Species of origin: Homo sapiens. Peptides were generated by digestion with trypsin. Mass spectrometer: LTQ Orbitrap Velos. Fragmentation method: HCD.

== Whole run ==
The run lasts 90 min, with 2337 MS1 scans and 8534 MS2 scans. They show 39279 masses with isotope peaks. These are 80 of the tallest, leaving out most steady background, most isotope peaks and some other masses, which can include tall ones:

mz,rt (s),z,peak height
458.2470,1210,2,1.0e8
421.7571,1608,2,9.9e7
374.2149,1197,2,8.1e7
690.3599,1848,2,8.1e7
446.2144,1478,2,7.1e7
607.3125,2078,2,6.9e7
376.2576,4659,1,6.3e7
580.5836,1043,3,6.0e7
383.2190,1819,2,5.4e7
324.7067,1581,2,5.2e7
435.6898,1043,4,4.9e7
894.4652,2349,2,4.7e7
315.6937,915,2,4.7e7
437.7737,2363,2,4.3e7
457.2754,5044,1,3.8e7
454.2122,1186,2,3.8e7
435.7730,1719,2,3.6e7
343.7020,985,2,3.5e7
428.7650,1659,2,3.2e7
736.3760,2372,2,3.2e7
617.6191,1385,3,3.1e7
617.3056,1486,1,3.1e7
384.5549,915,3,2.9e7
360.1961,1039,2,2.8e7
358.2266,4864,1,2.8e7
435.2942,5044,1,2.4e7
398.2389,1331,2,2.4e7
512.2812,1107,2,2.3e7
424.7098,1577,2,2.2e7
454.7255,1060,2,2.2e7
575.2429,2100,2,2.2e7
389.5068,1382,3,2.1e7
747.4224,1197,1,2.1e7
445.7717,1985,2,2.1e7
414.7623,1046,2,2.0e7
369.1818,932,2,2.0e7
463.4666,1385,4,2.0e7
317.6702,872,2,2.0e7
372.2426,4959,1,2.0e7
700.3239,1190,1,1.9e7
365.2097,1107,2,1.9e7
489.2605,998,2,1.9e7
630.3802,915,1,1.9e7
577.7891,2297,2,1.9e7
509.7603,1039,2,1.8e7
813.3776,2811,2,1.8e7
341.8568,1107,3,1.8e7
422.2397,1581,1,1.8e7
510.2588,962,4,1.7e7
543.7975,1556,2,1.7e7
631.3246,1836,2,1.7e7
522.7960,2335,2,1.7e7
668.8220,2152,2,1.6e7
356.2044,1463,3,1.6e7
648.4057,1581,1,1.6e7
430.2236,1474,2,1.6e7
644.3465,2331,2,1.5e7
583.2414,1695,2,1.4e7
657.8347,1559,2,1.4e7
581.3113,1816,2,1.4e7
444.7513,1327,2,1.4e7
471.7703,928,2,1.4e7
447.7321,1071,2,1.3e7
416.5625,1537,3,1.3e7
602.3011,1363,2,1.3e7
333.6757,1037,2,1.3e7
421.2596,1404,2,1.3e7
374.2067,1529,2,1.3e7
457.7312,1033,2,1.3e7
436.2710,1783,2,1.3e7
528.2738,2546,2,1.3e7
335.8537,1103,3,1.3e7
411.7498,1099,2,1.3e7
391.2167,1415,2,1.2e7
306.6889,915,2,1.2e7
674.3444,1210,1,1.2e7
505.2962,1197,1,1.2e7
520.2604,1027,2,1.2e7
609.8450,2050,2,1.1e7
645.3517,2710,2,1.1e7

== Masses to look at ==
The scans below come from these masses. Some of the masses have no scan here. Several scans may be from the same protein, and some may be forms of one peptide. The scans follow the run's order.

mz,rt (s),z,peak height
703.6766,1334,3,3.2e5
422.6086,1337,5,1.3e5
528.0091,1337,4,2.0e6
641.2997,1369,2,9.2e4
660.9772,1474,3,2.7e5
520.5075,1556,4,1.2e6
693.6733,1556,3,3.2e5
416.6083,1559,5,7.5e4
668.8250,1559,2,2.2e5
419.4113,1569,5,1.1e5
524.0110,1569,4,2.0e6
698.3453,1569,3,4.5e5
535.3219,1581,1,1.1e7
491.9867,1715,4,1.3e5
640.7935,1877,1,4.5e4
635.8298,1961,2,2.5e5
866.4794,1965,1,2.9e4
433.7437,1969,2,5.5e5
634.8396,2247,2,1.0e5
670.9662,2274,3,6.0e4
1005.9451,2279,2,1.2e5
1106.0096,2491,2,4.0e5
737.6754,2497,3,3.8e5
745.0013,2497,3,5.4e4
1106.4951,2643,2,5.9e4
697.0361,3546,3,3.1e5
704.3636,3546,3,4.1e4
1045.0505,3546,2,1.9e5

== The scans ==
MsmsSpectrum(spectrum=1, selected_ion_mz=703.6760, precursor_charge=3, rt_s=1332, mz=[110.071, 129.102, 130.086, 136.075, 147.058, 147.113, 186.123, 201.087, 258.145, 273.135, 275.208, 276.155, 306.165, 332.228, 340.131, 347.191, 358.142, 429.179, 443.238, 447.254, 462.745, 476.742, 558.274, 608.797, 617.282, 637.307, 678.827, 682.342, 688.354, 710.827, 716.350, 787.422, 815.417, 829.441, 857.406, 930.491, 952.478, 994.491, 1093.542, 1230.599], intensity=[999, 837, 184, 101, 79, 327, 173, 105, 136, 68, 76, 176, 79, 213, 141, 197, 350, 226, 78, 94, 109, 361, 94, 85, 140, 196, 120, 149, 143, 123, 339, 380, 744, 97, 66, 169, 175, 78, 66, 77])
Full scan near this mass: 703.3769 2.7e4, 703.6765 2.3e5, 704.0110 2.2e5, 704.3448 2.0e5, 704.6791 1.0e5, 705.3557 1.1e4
Possible peptides:
#1 RGQTC[+71.0371]VVHYTGM[+15.9949]LEDGKK: probable, 90%
Protein: Peptidyl-prolyl cis-trans isomerase FKBP1A (FKBP1A, P62942)
Fragment assignments:
ion	m/z
immonium H	110.071
y1-H2O	129.102
y1-NH3	130.086
immonium Y	136.075
y1	147.113
GK internal	186.123
y2	275.208
y3	332.228
b4	443.238
y4	447.254
b8++	476.742
b9++	558.274
b10++	608.797
b5	617.282
b11++	637.307
precursor-CH4SO+++	682.342
a6	688.354
b12++	710.827
b6	716.350
a7	787.422
b7	815.417
y8-CH4SO	829.441
y9-CH4SO	930.491
b8	952.478
y9	994.491

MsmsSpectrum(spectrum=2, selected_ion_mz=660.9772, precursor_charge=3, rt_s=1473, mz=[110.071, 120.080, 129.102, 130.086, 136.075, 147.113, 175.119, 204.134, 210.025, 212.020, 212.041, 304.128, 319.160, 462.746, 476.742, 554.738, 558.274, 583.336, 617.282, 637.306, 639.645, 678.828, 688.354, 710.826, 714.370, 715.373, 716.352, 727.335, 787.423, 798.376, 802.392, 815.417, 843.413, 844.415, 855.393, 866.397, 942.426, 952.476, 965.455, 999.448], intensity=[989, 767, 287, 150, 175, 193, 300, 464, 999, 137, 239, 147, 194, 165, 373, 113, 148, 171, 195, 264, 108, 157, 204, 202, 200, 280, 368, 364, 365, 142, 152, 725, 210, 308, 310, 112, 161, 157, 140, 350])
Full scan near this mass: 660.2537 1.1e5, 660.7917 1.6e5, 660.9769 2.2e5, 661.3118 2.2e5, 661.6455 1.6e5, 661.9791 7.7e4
Relative to scan 1, the neutral mass is about 128.10 Da lighter. Recurring here: that scan's b6, b7, b8, b8++, b9++, b11++, b12++ and y1. Moved by the same mass: scan 1's y3 to 204.134 (y2 here), y4 to 319.160 (y3 here), y9 to 866.397 (y8 here).
Possible peptides:
#1 RGQTC[+71.0371]VVHYTGM[+15.9949]LEDGK: likely, 70%
Protein: Peptidyl-prolyl cis-trans isomerase FKBP1A (FKBP1A, P62942), if the peptide is right
Fragment assignments:
ion	m/z
immonium H	110.071
y1-H2O	129.102
y1-NH3	130.086
immonium Y	136.075
y1	147.113
y2	204.134
y3	319.160
b8++	476.742
b9++	558.274
b5	617.282
b11++	637.306
precursor-CH4SO+++	639.645
a6	688.354
b12++	710.826
b6	716.352
a7	787.423
y8-CH4SO	802.392
b7	815.417
y8	866.397
b8	952.476
y9-CH4SO	965.455

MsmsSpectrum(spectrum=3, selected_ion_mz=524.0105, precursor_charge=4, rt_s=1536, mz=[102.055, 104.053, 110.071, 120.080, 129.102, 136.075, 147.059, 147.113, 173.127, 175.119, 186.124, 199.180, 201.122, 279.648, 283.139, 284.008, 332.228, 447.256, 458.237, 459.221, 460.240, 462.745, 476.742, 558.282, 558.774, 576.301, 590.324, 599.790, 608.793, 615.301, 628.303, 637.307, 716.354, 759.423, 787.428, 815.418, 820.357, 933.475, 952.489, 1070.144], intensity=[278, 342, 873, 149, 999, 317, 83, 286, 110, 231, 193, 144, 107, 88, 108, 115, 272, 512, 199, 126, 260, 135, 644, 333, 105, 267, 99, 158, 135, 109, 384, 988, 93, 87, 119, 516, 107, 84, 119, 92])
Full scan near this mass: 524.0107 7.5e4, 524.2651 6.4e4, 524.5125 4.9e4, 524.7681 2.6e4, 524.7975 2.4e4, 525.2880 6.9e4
Compared with scan 1, this peptide measures about 15.99 Da lighter. Recurring here: scan 1's b8, b8++, b9++, b10++, b11++, y1, y3 and y4.
Possible peptides:
#1 R[+14.0157]GQTC[+57.0215]VVHYTGMLEDGKK: likely, 80%
Protein: Peptidyl-prolyl cis-trans isomerase FKBP1A (FKBP1A, P62942), if the peptide is right
Fragment assignments:
ion	m/z
immonium E	102.055
immonium M	104.053
immonium H	110.071
y1-H2O	129.102
immonium Y	136.075
y1	147.113
GK internal	186.124
y5-H2O++	279.648
y3	332.228
y4	447.256
b8++	476.742
b9++	558.282
y5	576.301
b10-H2O++	599.790
b10++	608.793
b11-H2O++	628.303
b11++	637.307
b6	716.354
a7	787.428
b7	815.418
b8	952.489

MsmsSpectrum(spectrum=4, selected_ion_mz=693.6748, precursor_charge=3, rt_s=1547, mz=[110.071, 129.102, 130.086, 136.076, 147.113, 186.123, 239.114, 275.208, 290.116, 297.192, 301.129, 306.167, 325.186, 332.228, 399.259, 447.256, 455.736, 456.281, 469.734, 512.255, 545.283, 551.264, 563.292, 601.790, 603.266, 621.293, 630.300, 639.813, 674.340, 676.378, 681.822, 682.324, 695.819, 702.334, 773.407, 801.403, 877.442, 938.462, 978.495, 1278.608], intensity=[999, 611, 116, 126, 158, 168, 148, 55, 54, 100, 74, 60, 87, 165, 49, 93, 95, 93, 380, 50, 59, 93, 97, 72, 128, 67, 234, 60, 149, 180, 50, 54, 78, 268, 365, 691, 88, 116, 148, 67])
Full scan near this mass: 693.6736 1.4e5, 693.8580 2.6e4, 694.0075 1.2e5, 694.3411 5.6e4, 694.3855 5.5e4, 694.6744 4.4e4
Compared with scan 1, this peptide measures about 30.00 Da lighter. The peaks in common include scan 1's y1, y2, y3 and y4. Shifted by that mass, divided by the ion's charge: scan 1's b12++ to 695.819.
Possible peptides:
#1 RGQTC[+57.0215]VVHYTGMLEDGKK: confident, 99%
Protein: Peptidyl-prolyl cis-trans isomerase FKBP1A (FKBP1A, P62942)
Fragment assignments:
ion	m/z
immonium H	110.071
y1-H2O	129.102
y1-NH3	130.086
immonium Y	136.076
y1	147.113
GK internal	186.123
y2	275.208
TGM internal	290.116
HY internal	301.129
y3	332.228
y4	447.256
b8++	469.734
b9++	551.264
b10++	601.790
b5	603.266
b11-H2O++	621.293
b11++	630.300
y11++	639.813
a6	674.340
b12++	695.819
b6	702.334
a7	773.407
b7	801.403
y8	877.442
b8	938.462
y9	978.495
y11	1278.608

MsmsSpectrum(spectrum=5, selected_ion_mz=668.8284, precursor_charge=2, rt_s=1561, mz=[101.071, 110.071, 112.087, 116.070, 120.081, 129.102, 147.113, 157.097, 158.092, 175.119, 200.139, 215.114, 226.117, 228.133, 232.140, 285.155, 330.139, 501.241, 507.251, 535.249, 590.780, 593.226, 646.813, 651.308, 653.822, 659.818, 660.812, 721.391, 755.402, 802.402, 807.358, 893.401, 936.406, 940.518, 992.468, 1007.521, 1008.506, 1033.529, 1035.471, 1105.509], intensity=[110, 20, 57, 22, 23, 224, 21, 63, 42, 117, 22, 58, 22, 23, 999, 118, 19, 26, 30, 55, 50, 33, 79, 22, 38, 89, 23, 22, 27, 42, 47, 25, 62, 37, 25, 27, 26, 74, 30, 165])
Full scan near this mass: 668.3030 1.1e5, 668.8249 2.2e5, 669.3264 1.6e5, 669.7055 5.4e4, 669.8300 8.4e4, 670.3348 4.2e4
Possible peptides:
#1 GVQVETISPGDGR + a sodium ion in place of a proton (+21.982 Da) (site open): probable, 90%
Protein: Peptidyl-prolyl cis-trans isomerase FKBP1A (FKBP1A, P62942)
Fragment assignments:
ion	m/z
immonium Q	101.071
immonium R-NH3	112.087
a2	129.102
b2	157.097
y1-NH3	158.092
y1	175.119
VQ-CO internal	200.139
y2-NH3	215.114
VQ internal	228.133
y2	232.140
b3	285.155
y3-NH3	330.139
y5	501.241
a5	507.251
b5	535.249
y11++	590.780
precursor-H2O++	659.818
y8	802.402
y9-NH3	936.406
y10-NH3	1035.471
b11	1105.509

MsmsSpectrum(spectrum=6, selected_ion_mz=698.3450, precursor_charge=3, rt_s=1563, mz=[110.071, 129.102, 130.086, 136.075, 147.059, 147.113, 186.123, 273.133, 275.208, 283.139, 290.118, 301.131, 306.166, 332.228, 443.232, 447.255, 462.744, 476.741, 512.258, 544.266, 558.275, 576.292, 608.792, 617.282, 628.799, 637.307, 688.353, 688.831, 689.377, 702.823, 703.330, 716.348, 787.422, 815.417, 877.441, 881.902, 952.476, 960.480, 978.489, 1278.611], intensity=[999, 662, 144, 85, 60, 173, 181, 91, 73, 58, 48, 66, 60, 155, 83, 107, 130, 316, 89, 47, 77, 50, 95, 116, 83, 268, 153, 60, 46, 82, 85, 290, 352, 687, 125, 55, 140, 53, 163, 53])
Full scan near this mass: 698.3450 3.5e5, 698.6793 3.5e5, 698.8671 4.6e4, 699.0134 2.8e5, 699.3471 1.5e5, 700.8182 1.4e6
Relative to scan 4, this peptide measures about 14.01 Da heavier. Recurring here: that scan's y1, y2, y3, y4, y8, y9 and y11. Shifted by that mass, divided by the ion's charge: that scan's b5 to 617.282, b6 to 716.348, b7 to 815.417, b8 to 952.476, b8++ to 476.741.
Possible peptides:
#1 RGQTC[+71.0371]VVHYTGMLEDGKK: probable, 90%
Protein: Peptidyl-prolyl cis-trans isomerase FKBP1A (FKBP1A, P62942)
Fragment assignments:
ion	m/z
immonium H	110.071
y1-H2O	129.102
y1-NH3	130.086
immonium Y	136.075
y1	147.113
GK internal	186.123
HY-CO internal	273.133
y2	275.208
TGM internal	290.118
HY internal	301.131
y3	332.228
b4	443.232
y4	447.255
b8++	476.741
b9++	558.275
y5	576.292
b10++	608.792
b5	617.282
b11-NH3++	628.799
b11++	637.307
a6	688.353
y6	689.377
b12++	702.823
b12++ isotope	703.330
b6	716.348
a7	787.422
b7	815.417
y8	877.441
b8	952.476
y9-H2O	960.480
y9	978.489
y11	1278.611

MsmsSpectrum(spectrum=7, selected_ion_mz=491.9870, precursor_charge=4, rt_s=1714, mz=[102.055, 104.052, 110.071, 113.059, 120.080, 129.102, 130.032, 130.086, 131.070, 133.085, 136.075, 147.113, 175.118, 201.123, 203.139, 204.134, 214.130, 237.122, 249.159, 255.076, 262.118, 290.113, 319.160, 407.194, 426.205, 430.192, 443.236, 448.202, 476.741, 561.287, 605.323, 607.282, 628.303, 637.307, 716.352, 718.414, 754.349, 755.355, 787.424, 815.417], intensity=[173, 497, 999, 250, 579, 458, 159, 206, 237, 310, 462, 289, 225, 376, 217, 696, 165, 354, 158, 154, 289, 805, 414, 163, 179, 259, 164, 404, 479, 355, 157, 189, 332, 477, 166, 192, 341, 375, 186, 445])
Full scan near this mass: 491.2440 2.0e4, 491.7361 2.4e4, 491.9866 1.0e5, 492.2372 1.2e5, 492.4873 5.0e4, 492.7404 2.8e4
Compared with scan 6, this peptide measures about 128.09 Da lighter. The peaks in common include that scan's b4, b6, b7, b8++, b11++ and y1. Moved by the same mass: scan 6's y3 to 204.134 (y2 here), y4 to 319.160 (y3 here), y5 to 448.202 (y4 here), y6 to 561.287 (y5 here).
Possible peptides:
#1 RGQTC[+71.0371]VVHYTGMLEDGK: likely, 70%
Protein: Peptidyl-prolyl cis-trans isomerase FKBP1A (FKBP1A, P62942), if the peptide is right
Fragment assignments:
ion	m/z
immonium E	102.055
immonium M	104.052
immonium H	110.071
y1-H2O	129.102
y1-NH3	130.086
immonium Y	136.075
y1	147.113
y2	204.134
b2	214.130
y3	319.160
b4-NH3	426.205
y4-H2O	430.192
b4	443.236
y4	448.202
b8++	476.741
y5	561.287
b11-H2O++	628.303
b11++	637.307
b6	716.352
a7	787.424
b7	815.417

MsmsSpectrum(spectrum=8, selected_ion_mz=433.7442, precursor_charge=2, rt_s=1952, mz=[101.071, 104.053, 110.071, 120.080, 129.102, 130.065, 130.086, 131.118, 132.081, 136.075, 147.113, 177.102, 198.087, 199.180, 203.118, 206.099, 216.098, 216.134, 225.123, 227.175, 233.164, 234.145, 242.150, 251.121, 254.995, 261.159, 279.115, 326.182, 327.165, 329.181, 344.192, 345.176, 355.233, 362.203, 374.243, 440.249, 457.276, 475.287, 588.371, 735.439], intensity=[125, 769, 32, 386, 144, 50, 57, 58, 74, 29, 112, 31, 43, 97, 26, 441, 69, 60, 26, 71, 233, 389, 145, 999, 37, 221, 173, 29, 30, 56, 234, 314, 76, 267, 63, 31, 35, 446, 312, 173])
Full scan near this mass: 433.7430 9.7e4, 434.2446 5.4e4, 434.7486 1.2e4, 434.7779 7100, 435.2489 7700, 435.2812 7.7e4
Possible peptides:
#1 MFILQSK: confident, 99%
Protein: Prefoldin subunit 1 (PFDN1, O60925) (or a close relative)
Fragment assignments:
ion	m/z
immonium Q	101.071
immonium M	104.053
immonium F	120.080
y1-H2O	129.102
y1-NH3	130.086
y1	147.113
QS-H2O internal	198.087
IL-CO internal	199.180
QS internal	216.098
y2-H2O	216.134
IL internal	227.175
FI-CO internal	233.164
y2	234.145
LQ internal	242.150
a2	251.121
FI internal	261.159
b2	279.115
LQS internal	329.181
y3-H2O	344.192
y3-NH3	345.176
ILQ internal	355.233
y3	362.203
FIL internal	374.243
y4-H2O	457.276
y4	475.287
y5	588.371
y6	735.439

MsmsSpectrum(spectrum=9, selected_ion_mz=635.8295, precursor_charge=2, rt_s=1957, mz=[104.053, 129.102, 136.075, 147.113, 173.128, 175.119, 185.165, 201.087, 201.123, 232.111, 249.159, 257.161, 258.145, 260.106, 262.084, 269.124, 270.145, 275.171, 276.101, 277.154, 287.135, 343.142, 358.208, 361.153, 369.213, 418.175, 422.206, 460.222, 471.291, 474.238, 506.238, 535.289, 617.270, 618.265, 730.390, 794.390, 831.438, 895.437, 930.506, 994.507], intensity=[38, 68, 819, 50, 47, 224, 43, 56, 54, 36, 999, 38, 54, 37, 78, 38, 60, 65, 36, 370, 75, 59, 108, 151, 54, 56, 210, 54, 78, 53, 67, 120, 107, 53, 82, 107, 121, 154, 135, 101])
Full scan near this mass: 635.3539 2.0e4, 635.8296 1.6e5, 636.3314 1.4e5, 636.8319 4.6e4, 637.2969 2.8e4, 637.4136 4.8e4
Possible peptides:
#1 YIVTC[+57.0215]VIM[+15.9949]QK: confident, 99%
Protein: Dynein light chain Tctex-type 1 (DYNLT1, P63172)
Fragment assignments:
ion	m/z
immonium M	104.053
y1-H2O	129.102
immonium Y	136.075
y1	147.113
VT-CO internal	173.128
VT internal	201.123
C[+57.0215]V-CO internal	232.111
a2	249.159
y2-H2O	257.161
y2-NH3	258.145
C[+57.0215]V internal	260.106
TC[+57.0215] internal	262.084
y2	275.171
M[+15.9949]Q internal	276.101
b2	277.154
VTC[+57.0215]-H2O internal	343.142
b3-H2O	358.208
VTC[+57.0215] internal	361.153
y3	422.206
VTC[+57.0215]V internal	460.222
y4-CH4SO	471.291
IVTC[+57.0215] internal	474.238
y4	535.289
y6-CH4SO	730.390
y6	794.390
b7-H2O	831.438
y7	895.437
y8-CH4SO	930.506
y8	994.507

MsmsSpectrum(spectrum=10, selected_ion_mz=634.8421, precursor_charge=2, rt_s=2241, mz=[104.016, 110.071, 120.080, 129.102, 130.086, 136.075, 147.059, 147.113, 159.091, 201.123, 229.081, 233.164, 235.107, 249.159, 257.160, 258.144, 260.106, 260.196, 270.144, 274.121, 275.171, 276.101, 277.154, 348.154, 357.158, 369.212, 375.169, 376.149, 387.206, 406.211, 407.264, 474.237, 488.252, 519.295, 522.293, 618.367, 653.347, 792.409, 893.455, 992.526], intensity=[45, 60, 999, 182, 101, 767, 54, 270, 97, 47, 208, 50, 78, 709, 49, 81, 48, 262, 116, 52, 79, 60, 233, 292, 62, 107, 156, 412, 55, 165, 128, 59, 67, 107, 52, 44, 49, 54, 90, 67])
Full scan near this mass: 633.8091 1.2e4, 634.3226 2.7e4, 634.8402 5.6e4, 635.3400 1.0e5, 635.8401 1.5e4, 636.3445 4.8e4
Against scan 9, the neutral mass is about 1.97 Da lighter. The peaks in common include that scan's b2, y1 and y2. Shifted by that mass: that scan's y6 to 792.409, y7 to 893.455, y8 to 992.526.
Possible peptides:
#1 YIVTC[+71.0371]VIMQK: probable, 90%
Protein: Dynein light chain Tctex-type 1 (DYNLT1, P63172)
Fragment assignments:
ion	m/z
y1-H2O	129.102
y1-NH3	130.086
immonium Y	136.075
y1	147.113
VT internal	201.123
a2	249.159
y2-H2O	257.160
y2-NH3	258.144
MQ internal	260.106
C[+71.0371]V internal	274.121
y2	275.171
TC[+71.0371] internal	276.101
b2	277.154
VTC[+71.0371]-H2O internal	357.158
VTC[+71.0371] internal	375.169
C[+71.0371]VI internal	387.206
y3	406.211
VTC[+71.0371]V internal	474.237
y8-NH3++	488.252
y4	519.295
y5	618.367
y6	792.409
y7	893.455
y8	992.526

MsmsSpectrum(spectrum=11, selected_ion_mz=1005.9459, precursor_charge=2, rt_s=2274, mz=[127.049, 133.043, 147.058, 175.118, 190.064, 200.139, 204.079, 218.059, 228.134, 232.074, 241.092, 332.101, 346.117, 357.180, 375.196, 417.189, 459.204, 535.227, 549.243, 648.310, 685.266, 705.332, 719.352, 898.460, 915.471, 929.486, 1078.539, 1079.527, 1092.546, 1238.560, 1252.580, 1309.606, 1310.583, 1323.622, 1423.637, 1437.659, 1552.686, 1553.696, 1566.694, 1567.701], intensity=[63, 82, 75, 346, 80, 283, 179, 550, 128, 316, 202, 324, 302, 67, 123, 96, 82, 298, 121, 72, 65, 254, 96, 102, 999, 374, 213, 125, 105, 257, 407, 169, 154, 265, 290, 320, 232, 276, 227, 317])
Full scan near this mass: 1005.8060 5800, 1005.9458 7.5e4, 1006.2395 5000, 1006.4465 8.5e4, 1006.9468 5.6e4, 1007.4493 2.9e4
Possible peptides:
#1 GC[+57.0215]NIENAC[+71.0371]YPLGIC[+57.0215]AER: probable, 90%
Protein: Cytidine deaminase (CDA, P32320)
Fragment assignments:
ion	m/z
immonium C(cam)	133.043
y1	175.118
a2	190.064
NI-CO internal	200.139
C[+57.0215]A-CO internal	204.079
b2	218.059
NI internal	228.134
C[+57.0215]A internal	232.074
b3	332.101
y3	375.196
y4	535.227
y5	648.310
y6	705.332
y8	915.471
y9	1078.539
y10	1252.580
y11	1323.622
y12	1437.659
y13	1566.694
y13 isotope	1567.701

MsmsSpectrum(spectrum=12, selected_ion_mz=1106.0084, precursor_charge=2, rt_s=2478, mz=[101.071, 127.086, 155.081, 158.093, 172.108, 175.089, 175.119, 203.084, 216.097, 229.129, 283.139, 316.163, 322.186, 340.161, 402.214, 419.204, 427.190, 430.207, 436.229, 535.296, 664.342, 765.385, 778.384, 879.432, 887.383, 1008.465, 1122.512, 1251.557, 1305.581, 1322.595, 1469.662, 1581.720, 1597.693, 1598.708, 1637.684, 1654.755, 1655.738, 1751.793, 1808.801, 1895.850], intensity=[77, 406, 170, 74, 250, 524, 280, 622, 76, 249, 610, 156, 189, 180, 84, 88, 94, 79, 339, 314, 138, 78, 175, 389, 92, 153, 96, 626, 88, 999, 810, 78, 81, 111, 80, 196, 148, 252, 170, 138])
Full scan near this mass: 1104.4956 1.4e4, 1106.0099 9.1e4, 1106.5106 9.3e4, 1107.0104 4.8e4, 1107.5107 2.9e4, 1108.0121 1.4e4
Possible peptides:
#1 AMLSGPGQFAENETNEVNFR: confident, 99%
Protein: Elongin-C (ELOC, Q15369)
Fragment assignments:
ion	m/z
immonium Q	101.071
GP-CO internal	127.086
GP internal	155.081
y1-NH3	158.093
a2	175.089
y1	175.119
b2	203.084
TN internal	216.097
PGQ internal	283.139
b3	316.163
y2	322.186
GPGQ internal	340.161
y3-NH3	419.204
PGQF internal	430.207
y3	436.229
y4	535.296
y5	664.342
y6	778.384
y7	879.432
y8	1008.465
y9	1122.512
y10	1251.557
y11-NH3	1305.581
y11	1322.595
y12	1469.662
y14	1654.755
y15	1751.793
y16	1808.801
y17	1895.850

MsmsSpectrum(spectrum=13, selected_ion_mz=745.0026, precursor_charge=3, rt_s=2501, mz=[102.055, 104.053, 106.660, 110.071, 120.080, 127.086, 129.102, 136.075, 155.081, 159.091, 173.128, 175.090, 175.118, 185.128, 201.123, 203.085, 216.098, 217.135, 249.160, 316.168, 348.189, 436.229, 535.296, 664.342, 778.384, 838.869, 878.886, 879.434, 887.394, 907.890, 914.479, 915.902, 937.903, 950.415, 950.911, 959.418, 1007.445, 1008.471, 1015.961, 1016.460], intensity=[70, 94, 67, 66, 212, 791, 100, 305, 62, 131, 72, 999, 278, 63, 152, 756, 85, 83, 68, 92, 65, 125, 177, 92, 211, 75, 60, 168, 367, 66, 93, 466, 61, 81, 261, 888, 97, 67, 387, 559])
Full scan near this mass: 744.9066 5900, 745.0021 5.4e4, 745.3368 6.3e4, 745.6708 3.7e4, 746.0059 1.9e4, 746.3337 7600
Against scan 12, the neutral mass is about 21.98 Da heavier. The peaks in common include that scan's b3, y1, y3, y4, y5, y6, y7 and y8.
Possible peptides:
#1 AMLSGPGQFAENETNEVNFR with a sodium ion in place of a proton (+21.982 Da) (unlocalised): probable, 90%
Protein: Elongin-C (ELOC, Q15369)
Fragment assignments:
ion	m/z
immonium E	102.055
immonium M	104.053
immonium F	120.080
GP-CO internal	127.086
GP internal	155.081
LS-CO internal	173.128
a2	175.090
y1	175.118
LS internal	201.123
b2	203.085
TN internal	216.098
b3	316.168
y3	436.229
y4	535.296
y5	664.342
y6	778.384
y14++	838.869
y15-NH3++	878.886
y7	879.434
y15++	887.394
y16++	915.902
y17-H2O++	950.415
y17-NH3++	950.911
y17++	959.418
y18-NH3++	1007.445
y8	1008.471
y18++	1015.961
y18++ isotope	1016.460

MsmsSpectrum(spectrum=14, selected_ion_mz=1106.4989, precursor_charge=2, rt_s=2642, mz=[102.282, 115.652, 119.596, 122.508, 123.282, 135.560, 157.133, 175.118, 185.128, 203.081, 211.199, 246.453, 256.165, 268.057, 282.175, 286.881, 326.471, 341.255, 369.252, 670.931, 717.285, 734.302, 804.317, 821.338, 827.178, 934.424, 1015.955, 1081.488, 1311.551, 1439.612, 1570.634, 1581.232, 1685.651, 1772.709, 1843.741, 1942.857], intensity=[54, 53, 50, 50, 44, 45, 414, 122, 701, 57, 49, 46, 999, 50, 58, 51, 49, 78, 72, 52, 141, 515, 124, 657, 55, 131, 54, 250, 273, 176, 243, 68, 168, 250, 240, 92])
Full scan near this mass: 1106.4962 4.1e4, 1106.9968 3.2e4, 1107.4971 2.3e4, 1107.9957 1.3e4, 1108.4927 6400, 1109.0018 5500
Possible peptides:
#1 AIAIASDMQDDFISPC[+71.0371]GAC[+57.0215]R: likely, 70%
Protein: Cytidine deaminase (CDA, P32320), if the peptide is right
Fragment assignments:
ion	m/z
a2	157.133
y1	175.118
b2	185.128
b3	256.165
a4	341.255
b4	369.252
y6-NH3	717.285
y6	734.302
y7-NH3	804.317
y7	821.338
y8	934.424
y9	1081.488
y11	1311.551
y12	1439.612
y13	1570.634
y14	1685.651
y15	1772.709
y16	1843.741

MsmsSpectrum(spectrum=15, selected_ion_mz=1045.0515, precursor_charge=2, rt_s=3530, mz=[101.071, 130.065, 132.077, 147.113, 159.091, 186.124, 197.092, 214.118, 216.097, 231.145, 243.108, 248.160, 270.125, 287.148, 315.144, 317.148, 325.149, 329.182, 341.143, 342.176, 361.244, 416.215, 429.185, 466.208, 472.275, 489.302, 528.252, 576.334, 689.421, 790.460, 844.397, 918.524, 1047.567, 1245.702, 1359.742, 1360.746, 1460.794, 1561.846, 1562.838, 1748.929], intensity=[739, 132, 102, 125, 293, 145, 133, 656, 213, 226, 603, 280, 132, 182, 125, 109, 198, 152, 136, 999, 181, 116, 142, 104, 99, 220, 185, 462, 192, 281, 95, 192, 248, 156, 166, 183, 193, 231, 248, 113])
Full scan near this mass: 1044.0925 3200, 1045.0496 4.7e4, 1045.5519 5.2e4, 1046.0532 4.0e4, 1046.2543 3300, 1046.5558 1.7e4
Possible peptides:
#1 VNQWTTNVVEQTLSQLTK: confident, 99%
Protein: Dynein light chain Tctex-type 1 (DYNLT1, P63172)
Fragment assignments:
ion	m/z
immonium Q	101.071
y1	147.113
immonium W	159.091
a2	186.124
b2-NH3	197.092
b2	214.118
TN internal	216.097
NQ internal	243.108
y2	248.160
QW-CO internal	287.148
QW internal	315.144
TTN internal	317.148
b3-NH3	325.149
LSQ internal	329.182
b3	342.176
y3	361.244
TTNV internal	416.215
NQW internal	429.185
y4-NH3	472.275
y4	489.302
b4	528.252
y5	576.334
y6	689.421
y7	790.460
b7	844.397
y8	918.524
y9	1047.567
y11	1245.702
y12	1359.742
y12 isotope	1360.746
y13	1460.794
y14	1561.846
y14 isotope	1562.838

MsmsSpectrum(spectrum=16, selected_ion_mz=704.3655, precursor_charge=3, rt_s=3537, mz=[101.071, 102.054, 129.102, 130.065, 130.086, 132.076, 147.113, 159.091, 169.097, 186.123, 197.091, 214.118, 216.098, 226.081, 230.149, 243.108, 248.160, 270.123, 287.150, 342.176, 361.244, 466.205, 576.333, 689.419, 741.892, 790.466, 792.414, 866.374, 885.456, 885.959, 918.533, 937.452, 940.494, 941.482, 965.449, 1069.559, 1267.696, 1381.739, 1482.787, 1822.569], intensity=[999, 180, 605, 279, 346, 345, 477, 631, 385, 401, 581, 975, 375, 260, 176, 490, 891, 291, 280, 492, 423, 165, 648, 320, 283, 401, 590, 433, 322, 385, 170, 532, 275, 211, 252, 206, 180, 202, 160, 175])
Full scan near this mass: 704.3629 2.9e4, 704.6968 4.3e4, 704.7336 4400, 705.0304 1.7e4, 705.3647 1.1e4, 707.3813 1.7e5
Against scan 15, the neutral mass is about 21.99 Da heavier. Shared peaks include that scan's b3, y1, y2, y3, y5, y6, y7 and y8. Shifted by that mass: that scan's y9 to 1069.559, y11 to 1267.696, y12 to 1381.739, y13 to 1482.787.
Possible peptides:
#1 VNQWTTNVVEQTLSQLTK with a sodium ion in place of a proton (+21.982 Da) (unlocalised): probable, 90%
Protein: Dynein light chain Tctex-type 1 (DYNLT1, P63172)
Fragment assignments:
ion	m/z
immonium Q	101.071
y1-H2O	129.102
y1-NH3	130.086
y1	147.113
immonium W	159.091
a2	186.123
b2-NH3	197.091
b2	214.118
TN internal	216.098
y2-H2O	230.149
NQ internal	243.108
y2	248.160
b3	342.176
y3	361.244
y5	576.333
y6	689.419
y13++	741.892
y7	790.466
y14++	792.414
y15++	885.456
y15++ isotope	885.959
y8	918.533
y9	1069.559
y11	1267.696
y12	1381.739
y13	1482.787

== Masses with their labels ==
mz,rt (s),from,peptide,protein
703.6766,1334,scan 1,RGQTC[+71.0371]VVHYTGM[+15.9949]LEDGKK,FKBP1A
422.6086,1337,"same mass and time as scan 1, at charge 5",RGQTC[+71.0371]VVHYTGM[+15.9949]LEDGKK,FKBP1A
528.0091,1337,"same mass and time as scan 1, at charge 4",RGQTC[+71.0371]VVHYTGM[+15.9949]LEDGKK,FKBP1A
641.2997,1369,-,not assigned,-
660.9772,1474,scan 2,RGQTC[+71.0371]VVHYTGM[+15.9949]LEDGK (uncertain),"FKBP1A, if the peptide is right"
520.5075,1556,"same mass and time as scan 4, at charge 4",RGQTC[+57.0215]VVHYTGMLEDGKK,FKBP1A
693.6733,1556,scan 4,RGQTC[+57.0215]VVHYTGMLEDGKK,FKBP1A
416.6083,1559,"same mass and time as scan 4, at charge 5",RGQTC[+57.0215]VVHYTGMLEDGKK,FKBP1A
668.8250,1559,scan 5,GVQVETISPGDGR with a sodium ion in place of a proton (+21.982 Da); the site is not settled,FKBP1A
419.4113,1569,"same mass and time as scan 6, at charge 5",RGQTC[+71.0371]VVHYTGMLEDGKK,FKBP1A
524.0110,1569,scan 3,R[+14.0157]GQTC[+57.0215]VVHYTGMLEDGKK (uncertain),"FKBP1A, if the peptide is right"
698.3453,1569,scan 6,RGQTC[+71.0371]VVHYTGMLEDGKK,FKBP1A
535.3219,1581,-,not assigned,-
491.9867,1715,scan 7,RGQTC[+71.0371]VVHYTGMLEDGK (uncertain),"FKBP1A, if the peptide is right"
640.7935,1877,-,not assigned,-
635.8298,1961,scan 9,YIVTC[+57.0215]VIM[+15.9949]QK,DYNLT1
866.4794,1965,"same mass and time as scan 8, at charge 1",MFILQSK,PFDN1 (or a close relative)
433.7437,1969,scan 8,MFILQSK,PFDN1 (or a close relative)
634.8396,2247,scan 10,YIVTC[+71.0371]VIMQK,DYNLT1
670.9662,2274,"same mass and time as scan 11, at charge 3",GC[+57.0215]NIENAC[+71.0371]YPLGIC[+57.0215]AER,CDA
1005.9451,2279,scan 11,GC[+57.0215]NIENAC[+71.0371]YPLGIC[+57.0215]AER,CDA
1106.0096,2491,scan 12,AMLSGPGQFAENETNEVNFR,ELOC
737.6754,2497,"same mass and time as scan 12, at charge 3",AMLSGPGQFAENETNEVNFR,ELOC
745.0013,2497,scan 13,AMLSGPGQFAENETNEVNFR with a sodium ion in place of a proton (+21.982 Da) (unlocalised),ELOC
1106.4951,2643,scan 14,AIAIASDMQDDFISPC[+71.0371]GAC[+57.0215]R (uncertain),"CDA, if the peptide is right"
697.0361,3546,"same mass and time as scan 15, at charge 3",VNQWTTNVVEQTLSQLTK,DYNLT1
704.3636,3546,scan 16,VNQWTTNVVEQTLSQLTK with a sodium ion in place of a proton (+21.982 Da) (unlocalised),DYNLT1
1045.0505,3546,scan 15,VNQWTTNVVEQTLSQLTK,DYNLT1

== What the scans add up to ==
- Scans 1, 4, 5 and 6: 2 peptides of Peptidyl-prolyl cis-trans isomerase FKBP1A (FKBP1A, P62942). These scans cover residues 2-14 and 19-36 of its 108 residues. Scans 2, 3 and 7 may belong here too.
- Scans 9, 10, 15 and 16: 2 peptides of Dynein light chain Tctex-type 1 (DYNLT1, P63172). These scans cover residues 39-56 and 63-72 of its 113 residues.